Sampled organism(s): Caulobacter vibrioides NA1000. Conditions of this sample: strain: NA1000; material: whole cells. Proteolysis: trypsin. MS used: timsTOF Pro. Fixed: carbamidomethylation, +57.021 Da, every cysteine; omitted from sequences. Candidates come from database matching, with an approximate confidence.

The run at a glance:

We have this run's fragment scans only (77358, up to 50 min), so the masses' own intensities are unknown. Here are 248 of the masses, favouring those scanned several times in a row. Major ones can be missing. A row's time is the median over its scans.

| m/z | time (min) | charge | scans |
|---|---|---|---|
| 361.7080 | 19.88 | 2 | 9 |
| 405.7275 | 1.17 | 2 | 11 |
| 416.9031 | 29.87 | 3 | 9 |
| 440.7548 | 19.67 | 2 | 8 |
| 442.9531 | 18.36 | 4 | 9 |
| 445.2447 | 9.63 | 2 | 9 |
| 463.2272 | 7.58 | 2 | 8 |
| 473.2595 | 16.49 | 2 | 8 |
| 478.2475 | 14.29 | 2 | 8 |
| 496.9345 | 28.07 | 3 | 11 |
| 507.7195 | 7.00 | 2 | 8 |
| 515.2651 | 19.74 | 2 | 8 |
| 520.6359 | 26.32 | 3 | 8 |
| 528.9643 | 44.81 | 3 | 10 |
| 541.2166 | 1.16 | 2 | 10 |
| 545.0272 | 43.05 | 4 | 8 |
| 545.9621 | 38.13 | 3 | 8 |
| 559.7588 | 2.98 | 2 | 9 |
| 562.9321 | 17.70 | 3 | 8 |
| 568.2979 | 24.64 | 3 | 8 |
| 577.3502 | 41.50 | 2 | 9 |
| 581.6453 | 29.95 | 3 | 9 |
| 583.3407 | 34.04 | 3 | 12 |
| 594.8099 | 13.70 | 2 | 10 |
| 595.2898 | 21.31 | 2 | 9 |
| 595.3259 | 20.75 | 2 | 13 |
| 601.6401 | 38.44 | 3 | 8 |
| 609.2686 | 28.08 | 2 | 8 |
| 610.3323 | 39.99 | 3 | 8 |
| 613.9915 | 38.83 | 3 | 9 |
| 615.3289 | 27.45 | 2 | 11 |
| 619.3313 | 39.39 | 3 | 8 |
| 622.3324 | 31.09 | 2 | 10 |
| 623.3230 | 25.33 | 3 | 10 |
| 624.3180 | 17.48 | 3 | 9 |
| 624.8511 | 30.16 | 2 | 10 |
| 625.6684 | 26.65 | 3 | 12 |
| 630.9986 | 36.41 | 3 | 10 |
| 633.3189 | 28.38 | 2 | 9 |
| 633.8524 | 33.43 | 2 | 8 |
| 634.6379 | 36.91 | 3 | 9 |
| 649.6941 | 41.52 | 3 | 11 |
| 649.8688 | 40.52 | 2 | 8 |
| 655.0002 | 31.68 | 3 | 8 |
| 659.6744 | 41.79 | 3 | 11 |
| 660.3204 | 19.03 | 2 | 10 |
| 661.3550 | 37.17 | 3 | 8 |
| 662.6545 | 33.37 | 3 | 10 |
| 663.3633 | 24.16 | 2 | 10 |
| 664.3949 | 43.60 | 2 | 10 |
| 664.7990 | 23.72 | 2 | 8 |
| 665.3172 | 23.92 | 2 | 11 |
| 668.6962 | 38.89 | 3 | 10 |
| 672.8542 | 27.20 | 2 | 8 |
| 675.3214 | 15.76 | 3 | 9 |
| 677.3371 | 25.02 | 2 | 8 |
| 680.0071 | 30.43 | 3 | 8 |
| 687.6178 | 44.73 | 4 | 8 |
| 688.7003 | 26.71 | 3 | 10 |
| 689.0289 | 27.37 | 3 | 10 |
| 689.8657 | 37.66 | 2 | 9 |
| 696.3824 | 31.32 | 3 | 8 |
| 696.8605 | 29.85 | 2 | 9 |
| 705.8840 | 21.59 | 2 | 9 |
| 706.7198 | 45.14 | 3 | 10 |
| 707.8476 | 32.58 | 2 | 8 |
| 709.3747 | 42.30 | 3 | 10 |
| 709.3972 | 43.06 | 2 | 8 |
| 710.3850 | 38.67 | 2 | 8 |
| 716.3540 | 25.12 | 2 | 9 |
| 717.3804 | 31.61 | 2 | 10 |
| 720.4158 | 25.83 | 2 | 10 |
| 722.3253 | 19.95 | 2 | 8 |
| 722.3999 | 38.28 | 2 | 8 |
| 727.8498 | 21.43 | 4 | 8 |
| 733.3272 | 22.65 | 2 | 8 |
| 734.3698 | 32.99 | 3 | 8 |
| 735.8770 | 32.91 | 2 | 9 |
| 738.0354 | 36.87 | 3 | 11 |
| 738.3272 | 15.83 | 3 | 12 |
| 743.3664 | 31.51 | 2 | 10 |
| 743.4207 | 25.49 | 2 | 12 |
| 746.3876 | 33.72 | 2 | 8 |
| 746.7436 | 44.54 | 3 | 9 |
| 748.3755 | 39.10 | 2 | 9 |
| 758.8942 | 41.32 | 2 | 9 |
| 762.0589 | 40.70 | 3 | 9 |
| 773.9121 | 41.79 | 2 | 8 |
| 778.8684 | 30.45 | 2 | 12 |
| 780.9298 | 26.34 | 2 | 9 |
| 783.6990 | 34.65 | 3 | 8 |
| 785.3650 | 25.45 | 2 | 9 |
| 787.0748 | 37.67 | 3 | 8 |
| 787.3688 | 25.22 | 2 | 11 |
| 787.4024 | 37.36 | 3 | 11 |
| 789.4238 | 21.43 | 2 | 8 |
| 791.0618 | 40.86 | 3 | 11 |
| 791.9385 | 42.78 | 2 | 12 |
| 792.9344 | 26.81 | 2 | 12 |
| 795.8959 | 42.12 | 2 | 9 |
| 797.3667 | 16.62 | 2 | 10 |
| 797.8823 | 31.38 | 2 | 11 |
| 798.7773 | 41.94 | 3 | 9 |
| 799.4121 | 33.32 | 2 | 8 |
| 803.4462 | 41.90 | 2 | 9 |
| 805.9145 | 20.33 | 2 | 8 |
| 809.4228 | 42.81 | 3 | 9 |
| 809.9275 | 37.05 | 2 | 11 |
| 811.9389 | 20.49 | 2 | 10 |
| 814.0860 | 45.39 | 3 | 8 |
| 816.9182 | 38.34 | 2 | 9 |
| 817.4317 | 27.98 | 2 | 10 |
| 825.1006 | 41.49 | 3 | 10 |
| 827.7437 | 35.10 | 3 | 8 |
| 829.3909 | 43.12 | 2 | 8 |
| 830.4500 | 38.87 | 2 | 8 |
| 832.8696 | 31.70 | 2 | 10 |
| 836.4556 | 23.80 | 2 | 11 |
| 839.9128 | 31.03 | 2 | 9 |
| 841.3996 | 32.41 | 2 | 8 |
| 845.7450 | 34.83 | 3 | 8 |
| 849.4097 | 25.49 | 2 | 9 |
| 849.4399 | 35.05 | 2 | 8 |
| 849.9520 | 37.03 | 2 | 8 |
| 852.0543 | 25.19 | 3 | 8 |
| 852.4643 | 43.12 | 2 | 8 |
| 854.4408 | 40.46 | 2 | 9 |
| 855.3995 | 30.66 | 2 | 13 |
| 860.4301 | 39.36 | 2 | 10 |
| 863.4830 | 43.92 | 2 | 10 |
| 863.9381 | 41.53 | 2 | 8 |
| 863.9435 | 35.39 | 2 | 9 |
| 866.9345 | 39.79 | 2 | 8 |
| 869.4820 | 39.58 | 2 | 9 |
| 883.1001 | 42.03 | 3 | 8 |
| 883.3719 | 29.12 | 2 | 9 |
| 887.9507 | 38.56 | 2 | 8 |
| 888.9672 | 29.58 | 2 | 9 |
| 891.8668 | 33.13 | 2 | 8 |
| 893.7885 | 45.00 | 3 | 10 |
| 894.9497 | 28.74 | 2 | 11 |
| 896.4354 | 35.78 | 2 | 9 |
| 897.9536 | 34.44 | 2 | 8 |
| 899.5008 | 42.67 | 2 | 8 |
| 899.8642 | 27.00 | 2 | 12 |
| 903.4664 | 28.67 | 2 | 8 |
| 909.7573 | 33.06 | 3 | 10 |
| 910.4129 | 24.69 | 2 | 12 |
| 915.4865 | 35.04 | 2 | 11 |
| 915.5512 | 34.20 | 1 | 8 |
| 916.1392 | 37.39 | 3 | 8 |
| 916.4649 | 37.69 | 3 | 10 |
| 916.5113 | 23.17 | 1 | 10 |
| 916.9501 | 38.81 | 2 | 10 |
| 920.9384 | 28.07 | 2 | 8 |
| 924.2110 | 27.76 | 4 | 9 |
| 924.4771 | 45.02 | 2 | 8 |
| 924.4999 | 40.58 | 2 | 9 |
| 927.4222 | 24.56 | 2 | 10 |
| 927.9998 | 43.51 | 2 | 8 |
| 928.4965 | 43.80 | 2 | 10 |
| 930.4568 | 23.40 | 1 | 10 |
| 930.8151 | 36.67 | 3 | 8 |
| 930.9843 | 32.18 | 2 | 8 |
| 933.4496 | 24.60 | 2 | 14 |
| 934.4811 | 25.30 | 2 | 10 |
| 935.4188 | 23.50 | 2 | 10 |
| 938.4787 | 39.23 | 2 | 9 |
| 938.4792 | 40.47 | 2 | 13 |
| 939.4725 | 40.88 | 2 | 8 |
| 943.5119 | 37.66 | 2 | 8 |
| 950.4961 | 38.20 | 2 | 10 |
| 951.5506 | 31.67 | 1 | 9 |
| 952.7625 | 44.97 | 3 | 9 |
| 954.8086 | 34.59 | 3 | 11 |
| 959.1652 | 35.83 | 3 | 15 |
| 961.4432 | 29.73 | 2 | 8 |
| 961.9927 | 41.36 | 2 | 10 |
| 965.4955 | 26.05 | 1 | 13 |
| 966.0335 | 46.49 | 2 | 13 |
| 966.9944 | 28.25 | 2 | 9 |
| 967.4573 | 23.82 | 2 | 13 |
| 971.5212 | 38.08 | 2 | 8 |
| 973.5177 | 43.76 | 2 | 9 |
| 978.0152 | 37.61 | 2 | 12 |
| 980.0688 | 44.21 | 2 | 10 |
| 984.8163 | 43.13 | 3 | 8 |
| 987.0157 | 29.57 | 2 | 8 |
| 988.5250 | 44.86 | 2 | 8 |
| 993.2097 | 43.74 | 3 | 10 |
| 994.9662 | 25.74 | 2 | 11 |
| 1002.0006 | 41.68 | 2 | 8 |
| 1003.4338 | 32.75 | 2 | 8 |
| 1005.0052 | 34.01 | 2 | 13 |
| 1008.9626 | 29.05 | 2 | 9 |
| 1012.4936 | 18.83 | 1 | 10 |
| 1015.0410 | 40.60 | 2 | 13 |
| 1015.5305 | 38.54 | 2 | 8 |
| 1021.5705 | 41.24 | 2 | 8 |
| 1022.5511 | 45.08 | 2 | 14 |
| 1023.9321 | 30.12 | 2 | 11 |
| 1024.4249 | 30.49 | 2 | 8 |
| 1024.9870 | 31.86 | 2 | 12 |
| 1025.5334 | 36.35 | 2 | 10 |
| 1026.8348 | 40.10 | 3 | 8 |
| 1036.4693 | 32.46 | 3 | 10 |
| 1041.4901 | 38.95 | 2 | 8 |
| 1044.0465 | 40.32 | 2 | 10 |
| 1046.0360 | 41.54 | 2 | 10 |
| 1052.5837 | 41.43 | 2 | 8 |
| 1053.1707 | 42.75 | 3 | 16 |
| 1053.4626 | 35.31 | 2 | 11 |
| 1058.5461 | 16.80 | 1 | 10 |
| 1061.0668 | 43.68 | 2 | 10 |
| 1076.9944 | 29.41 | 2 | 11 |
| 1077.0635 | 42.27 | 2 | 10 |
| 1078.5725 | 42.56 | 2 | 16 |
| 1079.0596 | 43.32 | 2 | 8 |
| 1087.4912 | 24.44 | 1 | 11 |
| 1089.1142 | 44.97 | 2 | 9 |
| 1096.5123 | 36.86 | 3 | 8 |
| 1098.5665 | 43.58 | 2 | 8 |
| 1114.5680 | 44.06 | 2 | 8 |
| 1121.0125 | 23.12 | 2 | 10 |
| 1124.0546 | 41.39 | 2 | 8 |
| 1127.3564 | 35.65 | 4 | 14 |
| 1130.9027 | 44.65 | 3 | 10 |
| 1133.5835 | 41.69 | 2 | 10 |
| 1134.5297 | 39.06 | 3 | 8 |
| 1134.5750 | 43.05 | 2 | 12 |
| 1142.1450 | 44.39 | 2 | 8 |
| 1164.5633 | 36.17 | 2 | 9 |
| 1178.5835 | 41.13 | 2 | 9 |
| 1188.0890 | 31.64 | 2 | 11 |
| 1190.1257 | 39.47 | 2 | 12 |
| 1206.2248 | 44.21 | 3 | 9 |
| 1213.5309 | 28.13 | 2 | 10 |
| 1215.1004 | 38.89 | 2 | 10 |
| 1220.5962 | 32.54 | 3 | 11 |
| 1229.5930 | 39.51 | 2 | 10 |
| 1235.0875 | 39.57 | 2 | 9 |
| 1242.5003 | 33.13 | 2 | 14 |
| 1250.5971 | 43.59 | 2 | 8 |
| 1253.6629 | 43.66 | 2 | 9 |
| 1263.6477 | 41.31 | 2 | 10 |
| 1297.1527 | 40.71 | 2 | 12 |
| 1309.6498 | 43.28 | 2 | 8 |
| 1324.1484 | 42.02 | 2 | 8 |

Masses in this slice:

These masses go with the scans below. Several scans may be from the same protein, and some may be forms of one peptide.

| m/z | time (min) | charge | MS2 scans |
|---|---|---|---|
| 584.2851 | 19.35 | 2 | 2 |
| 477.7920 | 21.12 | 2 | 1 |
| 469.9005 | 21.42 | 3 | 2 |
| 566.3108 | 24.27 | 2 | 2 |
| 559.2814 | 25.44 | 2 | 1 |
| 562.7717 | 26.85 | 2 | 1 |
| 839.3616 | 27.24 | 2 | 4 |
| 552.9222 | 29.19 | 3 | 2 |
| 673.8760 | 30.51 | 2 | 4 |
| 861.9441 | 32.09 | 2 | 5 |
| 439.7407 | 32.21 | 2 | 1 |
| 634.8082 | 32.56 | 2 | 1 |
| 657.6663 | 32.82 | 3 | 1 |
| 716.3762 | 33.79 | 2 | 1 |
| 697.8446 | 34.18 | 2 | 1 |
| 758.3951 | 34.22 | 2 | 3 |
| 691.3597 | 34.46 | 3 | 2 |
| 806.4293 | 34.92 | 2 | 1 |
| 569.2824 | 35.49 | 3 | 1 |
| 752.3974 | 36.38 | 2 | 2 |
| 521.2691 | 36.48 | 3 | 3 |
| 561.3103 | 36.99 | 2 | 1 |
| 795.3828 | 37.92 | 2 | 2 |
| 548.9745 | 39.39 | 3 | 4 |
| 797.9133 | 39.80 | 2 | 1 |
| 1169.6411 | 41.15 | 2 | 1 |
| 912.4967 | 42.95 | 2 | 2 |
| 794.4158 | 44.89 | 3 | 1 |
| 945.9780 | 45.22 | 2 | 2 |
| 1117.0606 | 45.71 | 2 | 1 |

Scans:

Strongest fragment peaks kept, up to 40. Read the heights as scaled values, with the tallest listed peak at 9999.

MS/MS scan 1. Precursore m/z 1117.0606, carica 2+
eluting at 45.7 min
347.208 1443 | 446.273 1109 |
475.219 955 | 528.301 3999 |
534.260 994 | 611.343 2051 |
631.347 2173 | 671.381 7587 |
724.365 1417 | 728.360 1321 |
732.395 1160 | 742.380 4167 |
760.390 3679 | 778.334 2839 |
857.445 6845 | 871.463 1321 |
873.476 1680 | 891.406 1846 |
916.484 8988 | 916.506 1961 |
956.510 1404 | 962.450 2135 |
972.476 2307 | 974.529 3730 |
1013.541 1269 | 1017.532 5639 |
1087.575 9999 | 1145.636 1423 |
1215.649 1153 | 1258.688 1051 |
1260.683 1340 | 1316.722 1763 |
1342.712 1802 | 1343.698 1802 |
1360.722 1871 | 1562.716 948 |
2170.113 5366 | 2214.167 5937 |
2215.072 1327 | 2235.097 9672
Likeliest peptide: YAEVADEIASVLDGEPNLTAR
Conf.: 0.90
Runners-up: n/a
Source protein: GAF domain-containing protein (CCNA_02362, A0A0H3CA94)
Matched peaks:
347.208 → y3
534.260 → b5
671.381 → y6
778.334 → b7
857.445 → y8
891.406 → b8
962.450 → b9
972.476 → y9
1342.712 → y13
1562.716 → b15

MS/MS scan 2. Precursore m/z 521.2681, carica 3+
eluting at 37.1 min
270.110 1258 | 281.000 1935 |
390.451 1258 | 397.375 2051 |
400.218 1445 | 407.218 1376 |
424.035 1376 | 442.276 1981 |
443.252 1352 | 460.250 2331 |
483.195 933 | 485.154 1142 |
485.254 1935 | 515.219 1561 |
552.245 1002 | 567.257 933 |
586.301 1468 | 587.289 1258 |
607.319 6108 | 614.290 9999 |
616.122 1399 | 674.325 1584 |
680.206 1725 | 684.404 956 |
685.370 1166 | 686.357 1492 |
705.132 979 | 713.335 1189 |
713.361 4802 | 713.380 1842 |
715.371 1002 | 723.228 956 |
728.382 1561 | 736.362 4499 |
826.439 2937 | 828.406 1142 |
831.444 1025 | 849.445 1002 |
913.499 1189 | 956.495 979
Likeliest peptide: VRDNEVLEFIGDR
Conf.: 0.99
Runners-up: n/a
Source protein: Ribonuclease 3 (rnc, B8H627)
Matched peaks:
460.250 → y4
515.219 → internal RDNE
607.319 → y5
614.290 → b5
713.361 → b6
736.362 → y6
826.439 → b7
831.444 → y7-H2O
849.445 → y7

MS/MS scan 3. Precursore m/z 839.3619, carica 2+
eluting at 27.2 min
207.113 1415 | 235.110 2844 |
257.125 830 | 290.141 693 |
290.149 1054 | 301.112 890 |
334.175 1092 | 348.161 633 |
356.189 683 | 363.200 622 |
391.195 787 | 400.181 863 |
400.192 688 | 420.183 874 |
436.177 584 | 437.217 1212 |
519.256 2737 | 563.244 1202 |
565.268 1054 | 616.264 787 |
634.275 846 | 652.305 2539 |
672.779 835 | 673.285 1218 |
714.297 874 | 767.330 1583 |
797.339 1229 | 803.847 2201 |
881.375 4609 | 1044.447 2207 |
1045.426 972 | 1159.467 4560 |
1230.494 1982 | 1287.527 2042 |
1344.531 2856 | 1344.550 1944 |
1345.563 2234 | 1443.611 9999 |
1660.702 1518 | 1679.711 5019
Likeliest peptide: AYVGGADYNDSQFDR
Conf.: 0.99
Runners-up: n/a
Source protein: Multimodular transpeptidase-transglycosylase PbpX (pbpX, A0A0H3C6C5)
Matched peaks:
207.113 → a2
235.110 → b2
290.149 → y2
301.112 → internal GGAD
334.175 → b3
363.200 → a4
391.195 → b4
420.183 → y3-NH3
437.217 → y3
519.256 → b6
565.268 → y4
616.264 → b7-H2O
634.275 → b7
652.305 → y5
672.779 → y12(2+)
673.285 → y12(2+)+i
767.330 → y6
797.339 → b8
803.847 → y14(2+)
881.375 → y7
1044.447 → y8
1159.467 → y9
1230.494 → y10
1287.527 → y11
1344.550 → y12
1345.563 → y12+i
1443.611 → y13

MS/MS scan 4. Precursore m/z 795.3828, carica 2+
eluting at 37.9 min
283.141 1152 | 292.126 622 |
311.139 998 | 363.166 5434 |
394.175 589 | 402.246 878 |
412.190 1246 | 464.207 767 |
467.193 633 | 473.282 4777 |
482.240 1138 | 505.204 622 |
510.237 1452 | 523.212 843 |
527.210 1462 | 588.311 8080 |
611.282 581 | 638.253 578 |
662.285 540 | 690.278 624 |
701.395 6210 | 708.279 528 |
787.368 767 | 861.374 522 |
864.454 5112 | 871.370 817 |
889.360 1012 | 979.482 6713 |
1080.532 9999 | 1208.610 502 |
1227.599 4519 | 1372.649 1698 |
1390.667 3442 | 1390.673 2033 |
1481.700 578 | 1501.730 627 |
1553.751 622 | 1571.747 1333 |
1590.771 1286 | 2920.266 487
Likeliest peptide: AQYFTDYIDAQVR
Conf.: 0.99
Runners-up: n/a
Source protein: Multimodular transpeptidase-transglycosylase PbpX (pbpX, A0A0H3C6C5)
Matched peaks:
311.139 → internal YF
363.166 → b3
394.175 → internal YFT-H2O
402.246 → y3
412.190 → internal YFT
473.282 → y4
482.240 → a4
510.237 → b4
527.210 → internal YFTD
588.311 → y5
611.282 → b5
701.395 → y6
864.454 → y7
871.370 → b7-H2O
979.482 → y8
1080.532 → y9
1227.599 → y10
1372.649 → y11-H2O
1390.667 → y11

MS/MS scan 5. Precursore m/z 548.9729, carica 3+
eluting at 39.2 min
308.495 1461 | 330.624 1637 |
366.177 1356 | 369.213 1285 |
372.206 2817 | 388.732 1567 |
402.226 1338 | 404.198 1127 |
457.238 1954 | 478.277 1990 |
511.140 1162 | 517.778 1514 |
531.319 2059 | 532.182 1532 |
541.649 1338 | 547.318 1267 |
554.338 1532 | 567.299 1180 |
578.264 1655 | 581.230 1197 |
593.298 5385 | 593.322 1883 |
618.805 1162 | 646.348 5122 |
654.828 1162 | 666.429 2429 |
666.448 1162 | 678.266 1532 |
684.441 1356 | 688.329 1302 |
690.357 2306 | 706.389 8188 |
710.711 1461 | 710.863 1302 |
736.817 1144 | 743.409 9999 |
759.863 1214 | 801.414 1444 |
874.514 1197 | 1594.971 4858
Likeliest peptide: LNHLDLPVPDIAATR
Conf.: 0.99
Runners-up: n/a
Source protein: VOC domain-containing protein (CC_0298, Q9ABD1)
Matched peaks:
366.177 → internal HLD
372.206 → y7(2+)
402.226 → b7(2+)
478.277 → b4
531.319 → y5
593.298 → b5
646.348 → y6
706.389 → b6
743.409 → y7

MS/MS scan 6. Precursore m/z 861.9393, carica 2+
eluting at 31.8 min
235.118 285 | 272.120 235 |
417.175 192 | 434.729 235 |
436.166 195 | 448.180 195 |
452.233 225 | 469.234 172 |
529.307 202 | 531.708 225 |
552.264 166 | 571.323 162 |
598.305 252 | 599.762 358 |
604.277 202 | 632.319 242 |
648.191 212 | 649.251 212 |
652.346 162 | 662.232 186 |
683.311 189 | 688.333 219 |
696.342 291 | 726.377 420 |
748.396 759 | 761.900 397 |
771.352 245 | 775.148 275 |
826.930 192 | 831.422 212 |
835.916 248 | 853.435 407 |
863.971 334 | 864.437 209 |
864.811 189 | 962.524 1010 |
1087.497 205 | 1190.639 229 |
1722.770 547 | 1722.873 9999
Likeliest peptide: AEAFNDITLSADKATR
Conf.: 0.90
Runners-up: n/a
Source protein: GAF domain-containing protein (CCNA_02362, A0A0H3CA94)
Matched peaks:
272.120 → b3
529.307 → y10-H2O(2+)
726.377 → y13(2+)
748.396 → y7
761.900 → y14(2+)
853.435 → precursor-NH3(2+)
962.524 → y9
1190.639 → y11
1722.873 → precursor

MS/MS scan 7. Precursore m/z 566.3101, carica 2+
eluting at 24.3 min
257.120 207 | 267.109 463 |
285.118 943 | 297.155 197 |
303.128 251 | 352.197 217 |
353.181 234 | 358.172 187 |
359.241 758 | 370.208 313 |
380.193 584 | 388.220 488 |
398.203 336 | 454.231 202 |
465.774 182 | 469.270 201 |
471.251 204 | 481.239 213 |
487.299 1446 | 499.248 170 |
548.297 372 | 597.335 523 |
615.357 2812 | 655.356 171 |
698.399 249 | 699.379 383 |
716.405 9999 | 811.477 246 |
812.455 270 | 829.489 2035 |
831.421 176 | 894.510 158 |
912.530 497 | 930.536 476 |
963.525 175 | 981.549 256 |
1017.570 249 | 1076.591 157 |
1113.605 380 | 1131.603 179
Likeliest peptide: GGSTITQQLAR
Conf.: 0.99
Runners-up: n/a
Source protein: Multimodular transpeptidase-transglycosylase PbpX (pbpX, A0A0H3C6C5)
Matched peaks:
285.118 → b4-H2O
303.128 → b4
358.172 → internal TQQ
359.241 → y3
370.208 → internal QQL
398.203 → b5-H2O
465.774 → y8(2+)
487.299 → y4
499.248 → b6-H2O
615.357 → y5
698.399 → y6-H2O
699.379 → y6-NH3
716.405 → y6
811.477 → y7-H2O
829.489 → y7
912.530 → y8-H2O
930.536 → y8
1017.570 → y9

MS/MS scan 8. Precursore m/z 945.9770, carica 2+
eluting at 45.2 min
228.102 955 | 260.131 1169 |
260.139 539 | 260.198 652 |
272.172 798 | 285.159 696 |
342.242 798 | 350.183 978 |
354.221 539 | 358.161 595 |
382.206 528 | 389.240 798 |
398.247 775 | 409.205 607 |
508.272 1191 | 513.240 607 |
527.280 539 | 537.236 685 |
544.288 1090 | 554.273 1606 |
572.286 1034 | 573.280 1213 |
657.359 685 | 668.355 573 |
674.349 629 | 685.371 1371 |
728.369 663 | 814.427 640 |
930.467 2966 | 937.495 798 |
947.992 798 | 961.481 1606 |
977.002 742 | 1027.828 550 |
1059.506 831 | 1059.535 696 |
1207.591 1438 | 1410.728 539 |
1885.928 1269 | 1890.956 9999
Likeliest peptide: TWGGGLLFEPTDDIEIK
Conf.: 0.90
Runners-up: n/a
Source protein: TonB-dependent receptor (CCNA_00615, A0A0H3C5V2)
Matched peaks:
260.139 → a2
260.198 → y2
285.159 → internal GGGL
358.161 → internal DIE
389.240 → y3
544.288 → a6
554.273 → b6-H2O
572.286 → b6
685.371 → b7
814.427 → b8-H2O
930.467 → y8
961.481 → b9
1059.535 → y9
1890.956 → precursor

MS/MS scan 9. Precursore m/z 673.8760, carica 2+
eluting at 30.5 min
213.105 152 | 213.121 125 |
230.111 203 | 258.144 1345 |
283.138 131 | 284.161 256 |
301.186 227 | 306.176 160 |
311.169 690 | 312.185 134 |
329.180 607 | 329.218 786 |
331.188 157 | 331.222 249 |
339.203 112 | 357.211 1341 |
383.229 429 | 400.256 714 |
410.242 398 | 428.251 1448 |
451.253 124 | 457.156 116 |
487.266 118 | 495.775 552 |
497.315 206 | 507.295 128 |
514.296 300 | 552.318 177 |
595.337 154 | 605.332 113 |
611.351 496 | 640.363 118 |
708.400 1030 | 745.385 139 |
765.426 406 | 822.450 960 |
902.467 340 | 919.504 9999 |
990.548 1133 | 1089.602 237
Likeliest peptide: SAVVAPGGPPPLER
Conf.: 0.99
Runners-up: n/a
Source protein: Uncharacterized protein (CCNA_03604, A0A0H3CDT3)
Matched peaks:
258.144 → b3
283.138 → internal APGG
329.218 → a4
339.203 → b4-H2O
357.211 → b4
400.256 → a5
410.242 → b5-H2O
428.251 → b5
451.253 → y9-H2O(2+)
487.266 → y10-NH3(2+)
495.775 → y10(2+)
507.295 → b6-H2O
514.296 → y4
611.351 → y5
708.400 → y6
765.426 → y7
822.450 → y8
902.467 → y9-NH3
919.504 → y9
990.548 → y10
1089.602 → y11

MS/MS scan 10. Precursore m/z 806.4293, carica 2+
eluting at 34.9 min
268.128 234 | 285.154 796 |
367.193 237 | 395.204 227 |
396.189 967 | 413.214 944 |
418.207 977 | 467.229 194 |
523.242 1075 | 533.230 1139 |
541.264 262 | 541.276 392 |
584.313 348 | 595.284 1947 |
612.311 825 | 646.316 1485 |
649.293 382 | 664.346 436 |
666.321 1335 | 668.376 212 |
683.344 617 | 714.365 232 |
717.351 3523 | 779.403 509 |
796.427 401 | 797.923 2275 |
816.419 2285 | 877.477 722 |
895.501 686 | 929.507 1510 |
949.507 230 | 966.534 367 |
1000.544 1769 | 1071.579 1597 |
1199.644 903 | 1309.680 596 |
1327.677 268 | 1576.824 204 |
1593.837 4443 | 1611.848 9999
Likeliest peptide: QGVQQAALVAIDGEGR
Conf.: 0.99
Runners-up: n/a
Source protein: Multimodular transpeptidase-transglycosylase PbpX (pbpX, A0A0H3C6C5)
Matched peaks:
268.128 → b3-NH3
285.154 → b3
395.204 → b4-H2O
396.189 → b4-NH3
413.214 → b4
418.207 → y4
533.230 → y5
541.276 → b5
584.313 → a6
595.284 → b6-NH3
612.311 → b6
646.316 → y6
664.346 → y13(2+)
666.321 → b7-NH3
683.344 → b7
717.351 → y7
779.403 → b8-NH3
796.427 → b8
797.923 → precursor-NH3(2+)
816.419 → y8
877.477 → b9-H2O
895.501 → b9
929.507 → y9
949.507 → b10-NH3
966.534 → b10
1000.544 → y10
1071.579 → y11
1199.644 → y12
1309.680 → y13-H2O
1327.677 → y13
1611.848 → precursor

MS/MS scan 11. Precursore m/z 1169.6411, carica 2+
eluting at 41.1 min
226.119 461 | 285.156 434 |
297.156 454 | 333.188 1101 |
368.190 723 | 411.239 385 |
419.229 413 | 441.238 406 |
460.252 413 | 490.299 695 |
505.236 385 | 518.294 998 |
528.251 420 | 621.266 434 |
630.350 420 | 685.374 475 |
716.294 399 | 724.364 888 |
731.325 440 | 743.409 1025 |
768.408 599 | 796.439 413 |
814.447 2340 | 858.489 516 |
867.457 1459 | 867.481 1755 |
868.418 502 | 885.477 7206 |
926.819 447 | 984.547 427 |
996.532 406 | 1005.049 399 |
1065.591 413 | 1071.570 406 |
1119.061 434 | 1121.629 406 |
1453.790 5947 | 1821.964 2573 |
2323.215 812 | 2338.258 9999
Likeliest peptide: TVFVAPQAAPPPPPPAPVVGDWK
Conf.: 0.90
Runners-up: n/a
Source protein: Uncharacterized protein (CCNA_03604, A0A0H3CDT3)
Matched peaks:
226.119 → internal PQ
297.156 → internal APQ
333.188 → y2
368.190 → internal APQA
460.252 → internal PPPPA
490.299 → a5
505.236 → y4
518.294 → b5
630.350 → y12(2+)
685.374 → y6-H2O
743.409 → b7
796.439 → b8-H2O
814.447 → b8
867.481 → b9-H2O
885.477 → b9
1065.591 → y10
1453.790 → y14
2338.258 → precursor

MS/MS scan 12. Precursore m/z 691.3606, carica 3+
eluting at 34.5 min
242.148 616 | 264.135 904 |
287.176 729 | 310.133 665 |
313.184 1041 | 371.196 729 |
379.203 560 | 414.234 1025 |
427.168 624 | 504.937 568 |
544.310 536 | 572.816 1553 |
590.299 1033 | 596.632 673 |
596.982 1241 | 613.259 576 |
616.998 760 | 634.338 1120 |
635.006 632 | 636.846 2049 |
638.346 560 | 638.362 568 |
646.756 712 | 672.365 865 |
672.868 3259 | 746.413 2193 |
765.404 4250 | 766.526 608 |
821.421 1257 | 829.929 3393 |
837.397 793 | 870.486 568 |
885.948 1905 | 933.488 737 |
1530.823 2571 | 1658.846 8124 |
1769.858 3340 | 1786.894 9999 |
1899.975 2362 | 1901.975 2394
Likeliest peptide: TALQEWAQGQGRPLPTYR
Conf.: 0.99
Runners-up: n/a
Source protein: Ribonuclease 3 (rnc, B8H627)
Matched peaks:
371.196 → internal LQE
414.234 → b4
544.310 → y9(2+)
572.816 → y10(2+)
636.846 → y11(2+)
672.365 → y12(2+)
746.413 → y6
765.404 → y13(2+)
821.421 → y14-NH3(2+)
829.929 → y14(2+)
1658.846 → y14
1769.858 → y15-NH3
1786.894 → y15
1899.975 → y16

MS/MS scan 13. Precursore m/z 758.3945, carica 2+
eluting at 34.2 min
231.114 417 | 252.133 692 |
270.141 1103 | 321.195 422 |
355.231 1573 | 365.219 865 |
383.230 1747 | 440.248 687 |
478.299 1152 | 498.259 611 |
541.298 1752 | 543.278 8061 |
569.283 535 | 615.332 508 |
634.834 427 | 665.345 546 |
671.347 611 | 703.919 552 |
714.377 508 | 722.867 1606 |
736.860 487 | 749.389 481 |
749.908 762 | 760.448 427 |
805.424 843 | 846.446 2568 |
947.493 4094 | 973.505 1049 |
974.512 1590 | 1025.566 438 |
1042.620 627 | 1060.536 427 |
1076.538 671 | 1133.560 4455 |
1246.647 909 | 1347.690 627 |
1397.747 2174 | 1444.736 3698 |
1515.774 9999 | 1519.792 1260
Likeliest peptide: no confident match

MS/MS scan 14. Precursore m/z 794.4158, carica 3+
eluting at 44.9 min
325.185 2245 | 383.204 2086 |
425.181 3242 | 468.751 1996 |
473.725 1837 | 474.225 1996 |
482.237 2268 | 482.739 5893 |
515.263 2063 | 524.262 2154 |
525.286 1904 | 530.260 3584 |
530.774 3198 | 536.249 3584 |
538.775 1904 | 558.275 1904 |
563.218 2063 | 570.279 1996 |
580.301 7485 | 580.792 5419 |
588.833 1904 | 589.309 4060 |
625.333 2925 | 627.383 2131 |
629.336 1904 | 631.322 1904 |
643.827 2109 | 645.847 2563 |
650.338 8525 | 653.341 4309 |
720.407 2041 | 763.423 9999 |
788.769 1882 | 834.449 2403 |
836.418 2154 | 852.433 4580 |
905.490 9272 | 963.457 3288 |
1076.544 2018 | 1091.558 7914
Likeliest peptide: YFNKPANQLTIGEAALLAGMMK
Conf.: 0.90
Runners-up: n/a
Source protein: Multimodular transpeptidase-transglycosylase PbpX (pbpX, A0A0H3C6C5)
Matched peaks:
425.181 → b3
473.725 → b8-NH3(2+)
474.225 → b8-NH3(2+)+i
482.237 → b8(2+)
530.260 → b9-NH3(2+)
536.249 → b4-NH3
538.775 → b9(2+)
580.301 → b10-H2O(2+)
580.792 → b10-NH3(2+)
589.309 → b10(2+)
625.333 → internal PANQLT
645.847 → b11(2+)
650.338 → b5
653.341 → y13(2+)
763.423 → y7
834.449 → y8
905.490 → y9
963.457 → b8
1076.544 → b9
1091.558 → y11

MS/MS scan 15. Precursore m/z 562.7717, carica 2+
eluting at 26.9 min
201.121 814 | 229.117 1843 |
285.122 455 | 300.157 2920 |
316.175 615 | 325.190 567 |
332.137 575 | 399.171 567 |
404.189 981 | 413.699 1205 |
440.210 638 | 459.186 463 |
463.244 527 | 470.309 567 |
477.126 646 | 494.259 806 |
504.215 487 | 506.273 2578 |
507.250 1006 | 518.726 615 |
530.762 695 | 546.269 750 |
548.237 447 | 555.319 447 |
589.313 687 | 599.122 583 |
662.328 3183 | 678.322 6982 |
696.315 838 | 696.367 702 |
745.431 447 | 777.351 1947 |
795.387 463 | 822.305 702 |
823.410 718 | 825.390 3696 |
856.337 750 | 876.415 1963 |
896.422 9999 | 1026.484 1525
Likeliest peptide: VEAFDGPAYR
Conf.: 0.90
Runners-up: n/a
Source protein: ARO8 family aminotransferase/HTH DNA-binding protein (CCNA_03215, A0A0H3CE95)
Matched peaks:
201.121 → a2
229.117 → b2
300.157 → b3
404.189 → y7-H2O(2+)
440.210 → y8-NH3(2+)
506.273 → y4
546.269 → y5-NH3
678.322 → y6
825.390 → y7
896.422 → y8

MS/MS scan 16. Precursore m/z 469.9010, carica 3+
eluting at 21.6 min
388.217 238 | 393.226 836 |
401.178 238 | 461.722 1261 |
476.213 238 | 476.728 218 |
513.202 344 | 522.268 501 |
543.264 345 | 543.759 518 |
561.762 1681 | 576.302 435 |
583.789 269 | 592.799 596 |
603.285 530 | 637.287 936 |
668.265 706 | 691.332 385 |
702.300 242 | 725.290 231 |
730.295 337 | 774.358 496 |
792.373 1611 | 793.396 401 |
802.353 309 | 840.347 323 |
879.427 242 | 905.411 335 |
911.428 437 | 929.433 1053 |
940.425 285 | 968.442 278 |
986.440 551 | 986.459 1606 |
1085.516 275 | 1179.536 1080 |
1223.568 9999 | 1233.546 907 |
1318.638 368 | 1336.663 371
Likeliest peptide: AITAEERDEAFR
Conf.: 0.99
Runners-up: n/a
Source protein: Multimodular transpeptidase-transglycosylase PbpX (pbpX, A0A0H3C6C5)
Matched peaks:
393.226 → y3
401.178 → internal ERD
461.722 → y7(2+)
522.268 → y4
543.759 → b10(2+)
561.762 → y9(2+)
603.285 → y10-H2O(2+)
637.287 → y5
793.396 → y6
905.411 → y7-NH3
1223.568 → y10
1318.638 → y11-H2O
1336.663 → y11

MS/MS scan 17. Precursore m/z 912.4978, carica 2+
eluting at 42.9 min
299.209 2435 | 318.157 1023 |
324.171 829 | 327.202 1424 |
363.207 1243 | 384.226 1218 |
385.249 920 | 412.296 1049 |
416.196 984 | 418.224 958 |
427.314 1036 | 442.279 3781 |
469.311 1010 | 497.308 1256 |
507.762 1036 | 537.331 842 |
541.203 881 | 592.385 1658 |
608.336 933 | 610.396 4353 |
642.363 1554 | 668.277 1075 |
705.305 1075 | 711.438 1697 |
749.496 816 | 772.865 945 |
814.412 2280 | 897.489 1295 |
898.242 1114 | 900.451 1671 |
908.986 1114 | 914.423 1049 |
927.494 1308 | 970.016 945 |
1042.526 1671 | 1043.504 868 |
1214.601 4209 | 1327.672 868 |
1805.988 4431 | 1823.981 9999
Likeliest peptide: GVGIGLITADIGDAEPAVR
Conf.: 0.99
Runners-up: n/a
Source protein: LysR-family transcriptional regulator (CCNA_02437, A0A0H3C926)
Matched peaks:
299.209 → a4
327.202 → b4
384.226 → b5
442.279 → y4
469.311 → a6
497.308 → b6
592.385 → b7-H2O
610.396 → b7
642.363 → y6
711.438 → b8
814.412 → y8
897.489 → b10
927.494 → y9
1042.526 → y10
1214.601 → y12
1327.672 → y13
1823.981 → precursor

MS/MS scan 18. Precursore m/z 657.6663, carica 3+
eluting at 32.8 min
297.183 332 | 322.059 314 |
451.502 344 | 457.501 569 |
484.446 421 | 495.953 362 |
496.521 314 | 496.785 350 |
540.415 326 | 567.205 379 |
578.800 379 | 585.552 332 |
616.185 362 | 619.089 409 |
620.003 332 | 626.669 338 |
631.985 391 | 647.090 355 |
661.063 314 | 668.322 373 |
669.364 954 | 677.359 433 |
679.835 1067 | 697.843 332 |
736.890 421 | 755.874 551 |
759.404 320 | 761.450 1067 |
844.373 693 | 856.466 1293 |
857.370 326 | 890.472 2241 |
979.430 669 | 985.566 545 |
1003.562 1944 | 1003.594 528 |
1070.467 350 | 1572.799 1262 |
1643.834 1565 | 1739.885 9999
Likeliest peptide: TEPATLMAYHPGAGSLAQR
Conf.: 0.90
Runners-up: n/a
Source protein: ARO8 family aminotransferase/HTH DNA-binding protein (CCNA_03215, A0A0H3CE95)
Matched peaks:
578.800 → y11(2+)
679.835 → y13(2+)
759.404 → y8
856.466 → y9
1572.799 → y15
1643.834 → y16

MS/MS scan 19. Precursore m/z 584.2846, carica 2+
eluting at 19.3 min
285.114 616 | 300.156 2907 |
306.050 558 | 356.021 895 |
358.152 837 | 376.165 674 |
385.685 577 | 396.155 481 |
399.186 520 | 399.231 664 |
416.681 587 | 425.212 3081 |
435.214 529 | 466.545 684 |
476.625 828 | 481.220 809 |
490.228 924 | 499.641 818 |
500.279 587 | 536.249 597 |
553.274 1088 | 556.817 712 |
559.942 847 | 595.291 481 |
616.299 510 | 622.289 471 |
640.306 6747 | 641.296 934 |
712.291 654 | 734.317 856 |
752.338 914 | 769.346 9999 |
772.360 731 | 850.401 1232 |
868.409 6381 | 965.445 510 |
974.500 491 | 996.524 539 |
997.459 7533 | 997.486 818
Likeliest peptide: AVEVESQSYR
Conf.: 0.99
Runners-up: n/a
Source protein: TonB-dependent receptor (CCNA_00615, A0A0H3C5V2)
Matched peaks:
300.156 → b3
399.231 → b4
425.212 → y3
490.228 → y8-H2O(2+)
536.249 → y4-NH3
553.274 → y4
622.289 → y5-H2O
640.306 → y5
769.346 → y6
850.401 → y7-H2O
868.409 → y7
997.459 → y8

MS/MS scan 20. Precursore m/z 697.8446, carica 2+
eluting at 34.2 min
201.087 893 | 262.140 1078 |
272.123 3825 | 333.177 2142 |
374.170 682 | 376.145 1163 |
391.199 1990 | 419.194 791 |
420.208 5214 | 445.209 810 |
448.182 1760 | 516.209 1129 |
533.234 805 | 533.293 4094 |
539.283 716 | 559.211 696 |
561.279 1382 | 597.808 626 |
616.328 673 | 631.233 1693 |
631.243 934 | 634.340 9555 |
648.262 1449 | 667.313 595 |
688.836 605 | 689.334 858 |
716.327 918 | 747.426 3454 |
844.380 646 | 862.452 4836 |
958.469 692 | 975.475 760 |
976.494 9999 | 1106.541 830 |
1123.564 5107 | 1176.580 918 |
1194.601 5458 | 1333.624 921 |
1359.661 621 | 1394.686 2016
Against scan 6, the neutral mass is about 328.19 Da lighter. Recurring here: scan 6's b3. Shifted by that mass, divided by the ion's charge: that scan's y7 to 420.208 (y4 here), y9 to 634.340 (y6 here), y11 to 862.452 (y8 here), y14(2+) to 597.808 (y11(2+) here).
Likeliest peptide: AEAFNDITLSADK
Conf.: 0.99
Runners-up: n/a
Source protein: GAF domain-containing protein (CCNA_02362, A0A0H3CA94)
Matched peaks:
201.087 → b2
262.140 → y2
272.123 → b3
333.177 → y3
391.199 → a4
419.194 → b4
420.208 → y4
448.182 → internal AFND
516.209 → b5-NH3
533.234 → b5
533.293 → y5
597.808 → y11(2+)
616.328 → y6-H2O
631.233 → b6-NH3
634.340 → y6
648.262 → b6
688.836 → precursor-H2O(2+)
689.334 → precursor-NH3(2+)
747.426 → y7
844.380 → b8-H2O
862.452 → y8
975.475 → b9
976.494 → y9
1106.541 → y10-NH3
1123.564 → y10
1176.580 → y11-H2O
1194.601 → y11
1394.686 → precursor

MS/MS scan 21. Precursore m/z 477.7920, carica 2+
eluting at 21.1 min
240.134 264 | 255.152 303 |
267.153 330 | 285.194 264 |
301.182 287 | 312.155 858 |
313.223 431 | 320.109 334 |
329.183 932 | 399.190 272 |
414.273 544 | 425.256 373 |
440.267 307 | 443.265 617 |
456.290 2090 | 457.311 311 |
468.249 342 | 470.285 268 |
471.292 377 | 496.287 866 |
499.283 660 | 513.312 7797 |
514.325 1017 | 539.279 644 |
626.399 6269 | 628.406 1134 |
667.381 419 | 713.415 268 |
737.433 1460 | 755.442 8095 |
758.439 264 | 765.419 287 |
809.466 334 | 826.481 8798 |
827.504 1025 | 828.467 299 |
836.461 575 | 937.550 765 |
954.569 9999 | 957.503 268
Likeliest peptide: KAELGPALR
Conf.: 0.99
Runners-up: n/a
Source protein: Ribonuclease 3 (rnc, B8H627)
Matched peaks:
301.182 → a3
312.155 → b3-NH3
329.183 → b3
456.290 → y4
471.292 → a5
496.287 → y5-NH3
499.283 → b5
513.312 → y5
626.399 → y6
667.381 → b7
737.433 → y7-H2O
755.442 → y7
809.466 → y8-NH3
826.481 → y8
954.569 → precursor

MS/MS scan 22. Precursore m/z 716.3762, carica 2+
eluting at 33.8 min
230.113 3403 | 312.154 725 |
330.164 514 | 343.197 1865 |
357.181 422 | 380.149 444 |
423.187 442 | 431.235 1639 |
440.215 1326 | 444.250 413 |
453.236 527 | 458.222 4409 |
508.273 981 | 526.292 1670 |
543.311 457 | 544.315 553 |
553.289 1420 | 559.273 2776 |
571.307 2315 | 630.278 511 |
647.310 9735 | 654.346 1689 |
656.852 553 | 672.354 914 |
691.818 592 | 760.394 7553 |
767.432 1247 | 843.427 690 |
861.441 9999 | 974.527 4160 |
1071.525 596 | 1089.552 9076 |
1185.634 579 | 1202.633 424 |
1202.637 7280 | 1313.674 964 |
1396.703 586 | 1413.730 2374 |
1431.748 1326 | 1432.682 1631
Likeliest peptide: TQIDLTLSENAAR
Conf.: 0.65
Runners-up: TQLDLTLSENAAR (prob. 0.35)
Leucine and isoleucine cannot be told apart here.
Source protein: HesB protein family (CCNA_02088, A0A0H3C9R3)
Matched peaks (top candidate):
230.113 → b2
312.154 → internal DLT-H2O
330.164 → internal DLT
343.197 → b3
431.235 → y4
440.215 → b4-H2O
458.222 → b4
543.311 → a5
571.307 → b5
630.278 → y6-NH3
647.310 → y6
654.346 → b6-H2O
672.354 → b6
760.394 → y7
767.432 → b7-H2O
843.427 → y8-H2O
861.441 → y8
974.527 → y9
1089.552 → y10
1202.637 → y11
1313.674 → y12-NH3
1431.748 → precursor

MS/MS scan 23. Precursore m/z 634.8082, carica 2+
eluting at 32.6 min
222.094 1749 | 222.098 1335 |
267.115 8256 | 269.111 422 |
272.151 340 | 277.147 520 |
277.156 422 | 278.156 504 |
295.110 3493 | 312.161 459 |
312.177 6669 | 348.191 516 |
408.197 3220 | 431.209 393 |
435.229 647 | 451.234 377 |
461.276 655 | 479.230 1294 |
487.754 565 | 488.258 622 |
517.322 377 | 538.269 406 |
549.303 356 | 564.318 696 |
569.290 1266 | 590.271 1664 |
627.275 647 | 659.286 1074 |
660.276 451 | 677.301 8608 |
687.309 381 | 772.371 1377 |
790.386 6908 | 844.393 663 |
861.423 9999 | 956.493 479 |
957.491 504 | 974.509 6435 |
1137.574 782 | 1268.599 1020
Likeliest peptide: no confident match

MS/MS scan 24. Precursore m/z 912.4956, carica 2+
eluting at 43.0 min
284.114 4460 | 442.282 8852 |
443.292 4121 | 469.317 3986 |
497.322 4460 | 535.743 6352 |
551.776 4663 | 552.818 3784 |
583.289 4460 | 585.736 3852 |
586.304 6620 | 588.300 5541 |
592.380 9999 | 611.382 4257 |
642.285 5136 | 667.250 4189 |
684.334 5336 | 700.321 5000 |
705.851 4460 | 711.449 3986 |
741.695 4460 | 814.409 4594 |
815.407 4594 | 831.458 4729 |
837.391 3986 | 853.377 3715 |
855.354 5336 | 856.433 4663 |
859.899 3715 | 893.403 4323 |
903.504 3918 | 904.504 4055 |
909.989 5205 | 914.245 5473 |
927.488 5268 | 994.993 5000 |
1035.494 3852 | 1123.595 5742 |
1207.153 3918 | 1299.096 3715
The same precursor as scan 17 and at about the same time. The peaks in common include that scan's b8, y4, y8 and y9.
Likeliest peptide: GVGIGLITADIGDAEPAVR
Conf.: 0.60
Runners-up: n/a
Source protein: LysR-family transcriptional regulator (CCNA_02437, A0A0H3C926), if the peptide is right
Matched peaks:
442.282 → y4
592.380 → b7-H2O
711.449 → b8
814.409 → y8
815.407 → y8+i
903.504 → precursor-H2O(2+)
927.488 → y9

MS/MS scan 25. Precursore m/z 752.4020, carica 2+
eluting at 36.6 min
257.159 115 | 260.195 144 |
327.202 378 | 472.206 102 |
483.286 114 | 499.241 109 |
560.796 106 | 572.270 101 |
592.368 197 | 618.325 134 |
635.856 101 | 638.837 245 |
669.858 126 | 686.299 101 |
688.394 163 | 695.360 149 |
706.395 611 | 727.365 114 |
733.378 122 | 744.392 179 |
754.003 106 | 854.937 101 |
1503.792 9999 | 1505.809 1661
Likeliest peptide: NLVGVAEDDFIRR
Conf.: 0.90
Runners-up: n/a
Source protein: TonB-dependent receptor (CCNA_00615, A0A0H3C5V2)
Matched peaks:
327.202 → b3
483.286 → b5
560.796 → y9(2+)
638.837 → y11(2+)
688.394 → y5-H2O
706.395 → y5
1503.792 → precursor

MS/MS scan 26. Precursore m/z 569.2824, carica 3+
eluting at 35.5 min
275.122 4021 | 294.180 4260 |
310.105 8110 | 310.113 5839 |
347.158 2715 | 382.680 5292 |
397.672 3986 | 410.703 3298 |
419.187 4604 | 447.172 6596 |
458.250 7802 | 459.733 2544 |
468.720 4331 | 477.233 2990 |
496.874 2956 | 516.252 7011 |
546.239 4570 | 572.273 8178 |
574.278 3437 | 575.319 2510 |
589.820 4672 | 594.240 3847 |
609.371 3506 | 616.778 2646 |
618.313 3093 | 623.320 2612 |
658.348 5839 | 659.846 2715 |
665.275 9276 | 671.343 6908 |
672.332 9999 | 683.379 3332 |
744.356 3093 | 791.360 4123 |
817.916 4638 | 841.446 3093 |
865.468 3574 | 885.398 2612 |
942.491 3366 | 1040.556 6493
Likeliest peptide: AFGDHHVTAVVDYFK
Conf.: 0.99
Runners-up: n/a
Source protein: TonB-dependent receptor (CCNA_00615, A0A0H3C5V2)
Matched peaks:
294.180 → y2
310.113 → internal GDH
382.680 → b7(2+)
447.172 → internal GDHH
468.720 → b9(2+)
477.233 → internal VVDY
572.273 → y4
589.820 → y10(2+)
658.348 → y11(2+)
665.275 → b6
671.343 → y5
744.356 → y13(2+)
817.916 → y14(2+)
841.446 → y7
942.491 → y8

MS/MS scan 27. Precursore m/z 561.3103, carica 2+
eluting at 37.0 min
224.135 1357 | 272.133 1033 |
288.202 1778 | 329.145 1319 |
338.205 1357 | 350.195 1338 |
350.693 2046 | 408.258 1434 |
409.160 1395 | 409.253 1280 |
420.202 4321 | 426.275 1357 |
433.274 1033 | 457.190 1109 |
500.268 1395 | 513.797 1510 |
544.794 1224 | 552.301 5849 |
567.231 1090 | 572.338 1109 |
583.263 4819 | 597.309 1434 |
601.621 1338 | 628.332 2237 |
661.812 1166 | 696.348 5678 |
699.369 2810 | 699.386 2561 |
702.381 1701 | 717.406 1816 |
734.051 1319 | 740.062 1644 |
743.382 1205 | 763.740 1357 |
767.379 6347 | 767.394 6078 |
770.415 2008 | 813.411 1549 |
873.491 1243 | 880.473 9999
Likeliest peptide: QILALYMNR
Conf.: 0.99
Runners-up: n/a
Source protein: Multimodular transpeptidase-transglycosylase PbpX (pbpX, A0A0H3C6C5)
Matched peaks:
224.135 → b2-H2O
272.133 → y2-NH3
338.205 → b3-NH3
408.258 → b4-H2O
420.202 → y3
426.275 → b4
552.301 → precursor-H2O(2+)
583.263 → y4
696.348 → y5
767.394 → y6
880.473 → y7

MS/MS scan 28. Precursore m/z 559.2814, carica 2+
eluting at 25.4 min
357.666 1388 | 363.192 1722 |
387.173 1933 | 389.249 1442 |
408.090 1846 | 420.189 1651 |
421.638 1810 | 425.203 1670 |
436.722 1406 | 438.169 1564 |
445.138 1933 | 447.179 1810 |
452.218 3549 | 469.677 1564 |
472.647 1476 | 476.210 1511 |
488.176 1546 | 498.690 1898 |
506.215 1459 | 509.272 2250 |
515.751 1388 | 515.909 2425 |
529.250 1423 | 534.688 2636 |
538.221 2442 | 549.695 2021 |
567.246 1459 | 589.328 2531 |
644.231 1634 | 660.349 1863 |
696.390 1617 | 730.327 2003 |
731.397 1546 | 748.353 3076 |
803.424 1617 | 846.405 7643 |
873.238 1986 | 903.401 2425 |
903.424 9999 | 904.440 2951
Likeliest peptide: not identified

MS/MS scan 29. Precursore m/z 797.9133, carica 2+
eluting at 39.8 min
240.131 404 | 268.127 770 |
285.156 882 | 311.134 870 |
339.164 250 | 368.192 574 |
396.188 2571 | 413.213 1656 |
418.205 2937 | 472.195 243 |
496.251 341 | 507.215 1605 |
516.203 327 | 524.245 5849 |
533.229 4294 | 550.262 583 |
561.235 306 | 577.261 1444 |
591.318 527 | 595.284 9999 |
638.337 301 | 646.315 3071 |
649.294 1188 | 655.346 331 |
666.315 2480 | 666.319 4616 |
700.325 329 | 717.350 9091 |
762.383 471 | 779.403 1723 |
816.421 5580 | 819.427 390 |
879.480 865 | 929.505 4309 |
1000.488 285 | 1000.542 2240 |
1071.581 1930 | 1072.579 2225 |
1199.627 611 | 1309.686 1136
Relative to scan 10, the neutral mass is about 17.03 Da lighter. Shared peaks include scan 10's y5, y6, y7, y8, y9, y10, y11 and y12. Moved by the same mass: that scan's b3 to 268.127, b4 to 396.188, b5 to 524.245, b6 to 595.284, b7 to 666.319.
Likeliest peptide: [-17.0265]-QGVQQAALVAIDGEGR
Conf.: 0.99
Runners-up: n/a
Source protein: Multimodular transpeptidase-transglycosylase PbpX (pbpX, A0A0H3C6C5)
Matched peaks:
240.131 → a3
268.127 → b3
285.156 → internal GVQ
368.192 → a4
396.188 → b4
413.213 → internal GVQQ
418.205 → y4
496.251 → a5
507.215 → b5-NH3
516.203 → y5-NH3
524.245 → b5
533.229 → y5
591.318 → y12-H2O(2+)
595.284 → b6
646.315 → y6
649.294 → b7-NH3
655.346 → y13-H2O(2+)
666.319 → b7
700.325 → y7-NH3
717.350 → y7
762.383 → b8-NH3
779.403 → b8
816.421 → y8
929.505 → y9
1000.542 → y10
1071.581 → y11
1072.579 → y11+i
1199.627 → y12
1309.686 → y13-H2O

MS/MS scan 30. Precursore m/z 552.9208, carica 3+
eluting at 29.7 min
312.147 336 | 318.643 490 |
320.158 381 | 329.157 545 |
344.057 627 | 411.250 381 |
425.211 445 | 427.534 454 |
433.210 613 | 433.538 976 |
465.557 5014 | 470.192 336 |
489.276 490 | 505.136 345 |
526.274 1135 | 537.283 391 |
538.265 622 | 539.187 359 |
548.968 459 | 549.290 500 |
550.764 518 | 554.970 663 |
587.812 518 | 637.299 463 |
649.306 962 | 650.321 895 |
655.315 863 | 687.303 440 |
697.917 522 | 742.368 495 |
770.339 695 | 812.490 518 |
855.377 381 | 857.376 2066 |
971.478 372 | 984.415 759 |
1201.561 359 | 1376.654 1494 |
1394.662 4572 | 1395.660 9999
Likeliest peptide: FDPPTELSDEDHVR
Conf.: 0.99
Runners-up: n/a
Source protein: Uncharacterized protein (CCNA_03604, A0A0H3CDT3)
Matched peaks:
411.250 → y3
433.210 → y11(3+)
465.557 → y12(3+)
526.274 → y4
637.299 → y5-H2O
649.306 → y11(2+)
655.315 → y5
687.303 → b6
770.339 → y6
857.376 → y7
984.415 → b9-H2O
1376.654 → y12-H2O
1394.662 → y12

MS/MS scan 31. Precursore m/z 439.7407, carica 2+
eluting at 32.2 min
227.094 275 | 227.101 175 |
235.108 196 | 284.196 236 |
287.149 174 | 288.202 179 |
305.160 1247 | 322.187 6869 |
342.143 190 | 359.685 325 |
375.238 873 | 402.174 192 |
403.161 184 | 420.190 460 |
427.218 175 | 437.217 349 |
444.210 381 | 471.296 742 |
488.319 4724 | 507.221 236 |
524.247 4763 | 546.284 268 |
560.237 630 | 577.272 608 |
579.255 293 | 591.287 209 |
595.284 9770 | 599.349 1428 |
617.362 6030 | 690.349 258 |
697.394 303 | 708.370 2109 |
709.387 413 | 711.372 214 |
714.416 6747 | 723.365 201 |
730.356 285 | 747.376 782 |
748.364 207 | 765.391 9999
Likeliest peptide: LGLASDFR
Conf.: 0.99
Runners-up: n/a
Source protein: Uncharacterized protein (CCNA_03604, A0A0H3CDT3)
Matched peaks:
284.196 → b3
305.160 → y2-NH3
322.187 → y2
420.190 → y3-NH3
437.217 → y3
507.221 → y4-NH3
524.247 → y4
577.272 → y5-H2O
595.284 → y5
708.370 → y6
747.376 → y7-H2O
748.364 → y7-NH3
765.391 → y7
Likely co-fragmented peptide: YPELSLR, 2+, precursor 439.24. Ions: y2 288.202, y3 375.238, y4 488.319, y5 617.362, y6 714.416

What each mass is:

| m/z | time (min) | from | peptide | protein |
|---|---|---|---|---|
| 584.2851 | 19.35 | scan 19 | AVEVESQSYR | TonB-dependent receptor (A0A0H3C5V2) |
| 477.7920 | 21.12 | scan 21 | KAELGPALR | rnc |
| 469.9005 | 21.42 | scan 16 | AITAEERDEAFR | pbpX |
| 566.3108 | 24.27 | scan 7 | GGSTITQQLAR | pbpX |
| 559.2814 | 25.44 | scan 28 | no label | - |
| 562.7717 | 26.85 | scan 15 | VEAFDGPAYR | ARO8 family aminotransferase/HTH DNA-binding protein (A0A0H3CE95) |
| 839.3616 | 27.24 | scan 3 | AYVGGADYNDSQFDR | pbpX |
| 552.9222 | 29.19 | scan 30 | FDPPTELSDEDHVR | Uncharacterized protein (A0A0H3CDT3) |
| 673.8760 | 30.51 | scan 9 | SAVVAPGGPPPLER | Uncharacterized protein (A0A0H3CDT3) |
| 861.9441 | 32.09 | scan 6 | AEAFNDITLSADKATR | GAF domain-containing protein (A0A0H3CA94) |
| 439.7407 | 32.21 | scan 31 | LGLASDFR | Uncharacterized protein (A0A0H3CDT3) |
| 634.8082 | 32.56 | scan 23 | no label | - |
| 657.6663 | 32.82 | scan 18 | TEPATLMAYHPGAGSLAQR | ARO8 family aminotransferase/HTH DNA-binding protein (A0A0H3CE95) |
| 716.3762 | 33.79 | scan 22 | TQIDLTLSENAAR (I or L uncertain) | HesB protein family (A0A0H3C9R3) |
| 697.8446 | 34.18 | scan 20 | AEAFNDITLSADK | GAF domain-containing protein (A0A0H3CA94) |
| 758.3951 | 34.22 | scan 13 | no label | - |
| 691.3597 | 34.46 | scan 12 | TALQEWAQGQGRPLPTYR | rnc |
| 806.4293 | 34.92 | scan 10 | QGVQQAALVAIDGEGR | pbpX |
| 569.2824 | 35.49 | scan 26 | AFGDHHVTAVVDYFK | TonB-dependent receptor (A0A0H3C5V2) |
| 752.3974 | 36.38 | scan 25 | NLVGVAEDDFIRR | TonB-dependent receptor (A0A0H3C5V2) |
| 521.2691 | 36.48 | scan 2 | VRDNEVLEFIGDR | rnc |
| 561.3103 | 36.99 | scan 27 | QILALYMNR | pbpX |
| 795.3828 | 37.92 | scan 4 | AQYFTDYIDAQVR | pbpX |
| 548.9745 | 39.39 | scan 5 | LNHLDLPVPDIAATR | VOC domain-containing protein (Q9ABD1) |
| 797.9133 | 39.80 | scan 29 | [-17.0265]-QGVQQAALVAIDGEGR | pbpX |
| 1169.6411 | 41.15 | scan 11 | TVFVAPQAAPPPPPPAPVVGDWK | Uncharacterized protein (A0A0H3CDT3) |
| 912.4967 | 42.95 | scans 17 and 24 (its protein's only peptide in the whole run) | GVGIGLITADIGDAEPAVR | LysR-family transcriptional regulator (A0A0H3C926) (rests on one peptide) |
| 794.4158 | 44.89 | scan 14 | YFNKPANQLTIGEAALLAGMMK | pbpX |
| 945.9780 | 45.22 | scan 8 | TWGGGLLFEPTDDIEIK | TonB-dependent receptor (A0A0H3C5V2) |
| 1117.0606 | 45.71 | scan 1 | YAEVADEIASVLDGEPNLTAR | GAF domain-containing protein (A0A0H3CA94) |

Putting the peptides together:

- Scans 1, 6 and 20: 3 peptides of GAF domain-containing protein (CCNA_02362, A0A0H3CA94). These scans cover residues 2-38 of its 164 residues.
- Scans 2, 12 and 21: 3 peptides of Ribonuclease 3 (rnc, B8H627). These scans cover residues 41-53, 94-102 and 164-181 of its 231 residues.
- Scans 3, 4, 7, 10, 14, 16, 27 and 29: 7 peptides of Multimodular transpeptidase-transglycosylase PbpX (pbpX, A0A0H3C6C5). These scans cover residues 132-142, 173-181, 198-219, 249-260, 274-286, 324-339 and 342-356 of its 653 residues.
- Scans 8, 19, 25 and 26: 4 peptides of TonB-dependent receptor (CCNA_00615, A0A0H3C5V2). These scans cover residues 255-269, 430-439, 729-745 and 755-767 of its 972 residues.
- Scans 9, 11, 30 and 31: 4 peptides of Uncharacterized protein (CCNA_03604, A0A0H3CDT3). These scans cover residues 16-29, 37-59, 67-80 and 88-95 of its 112 residues.
- Scans 15 and 18: 2 peptides of ARO8 family aminotransferase/HTH DNA-binding protein (CCNA_03215, A0A0H3CE95). These scans cover residues 41-50 and 153-171 of its 471 residues.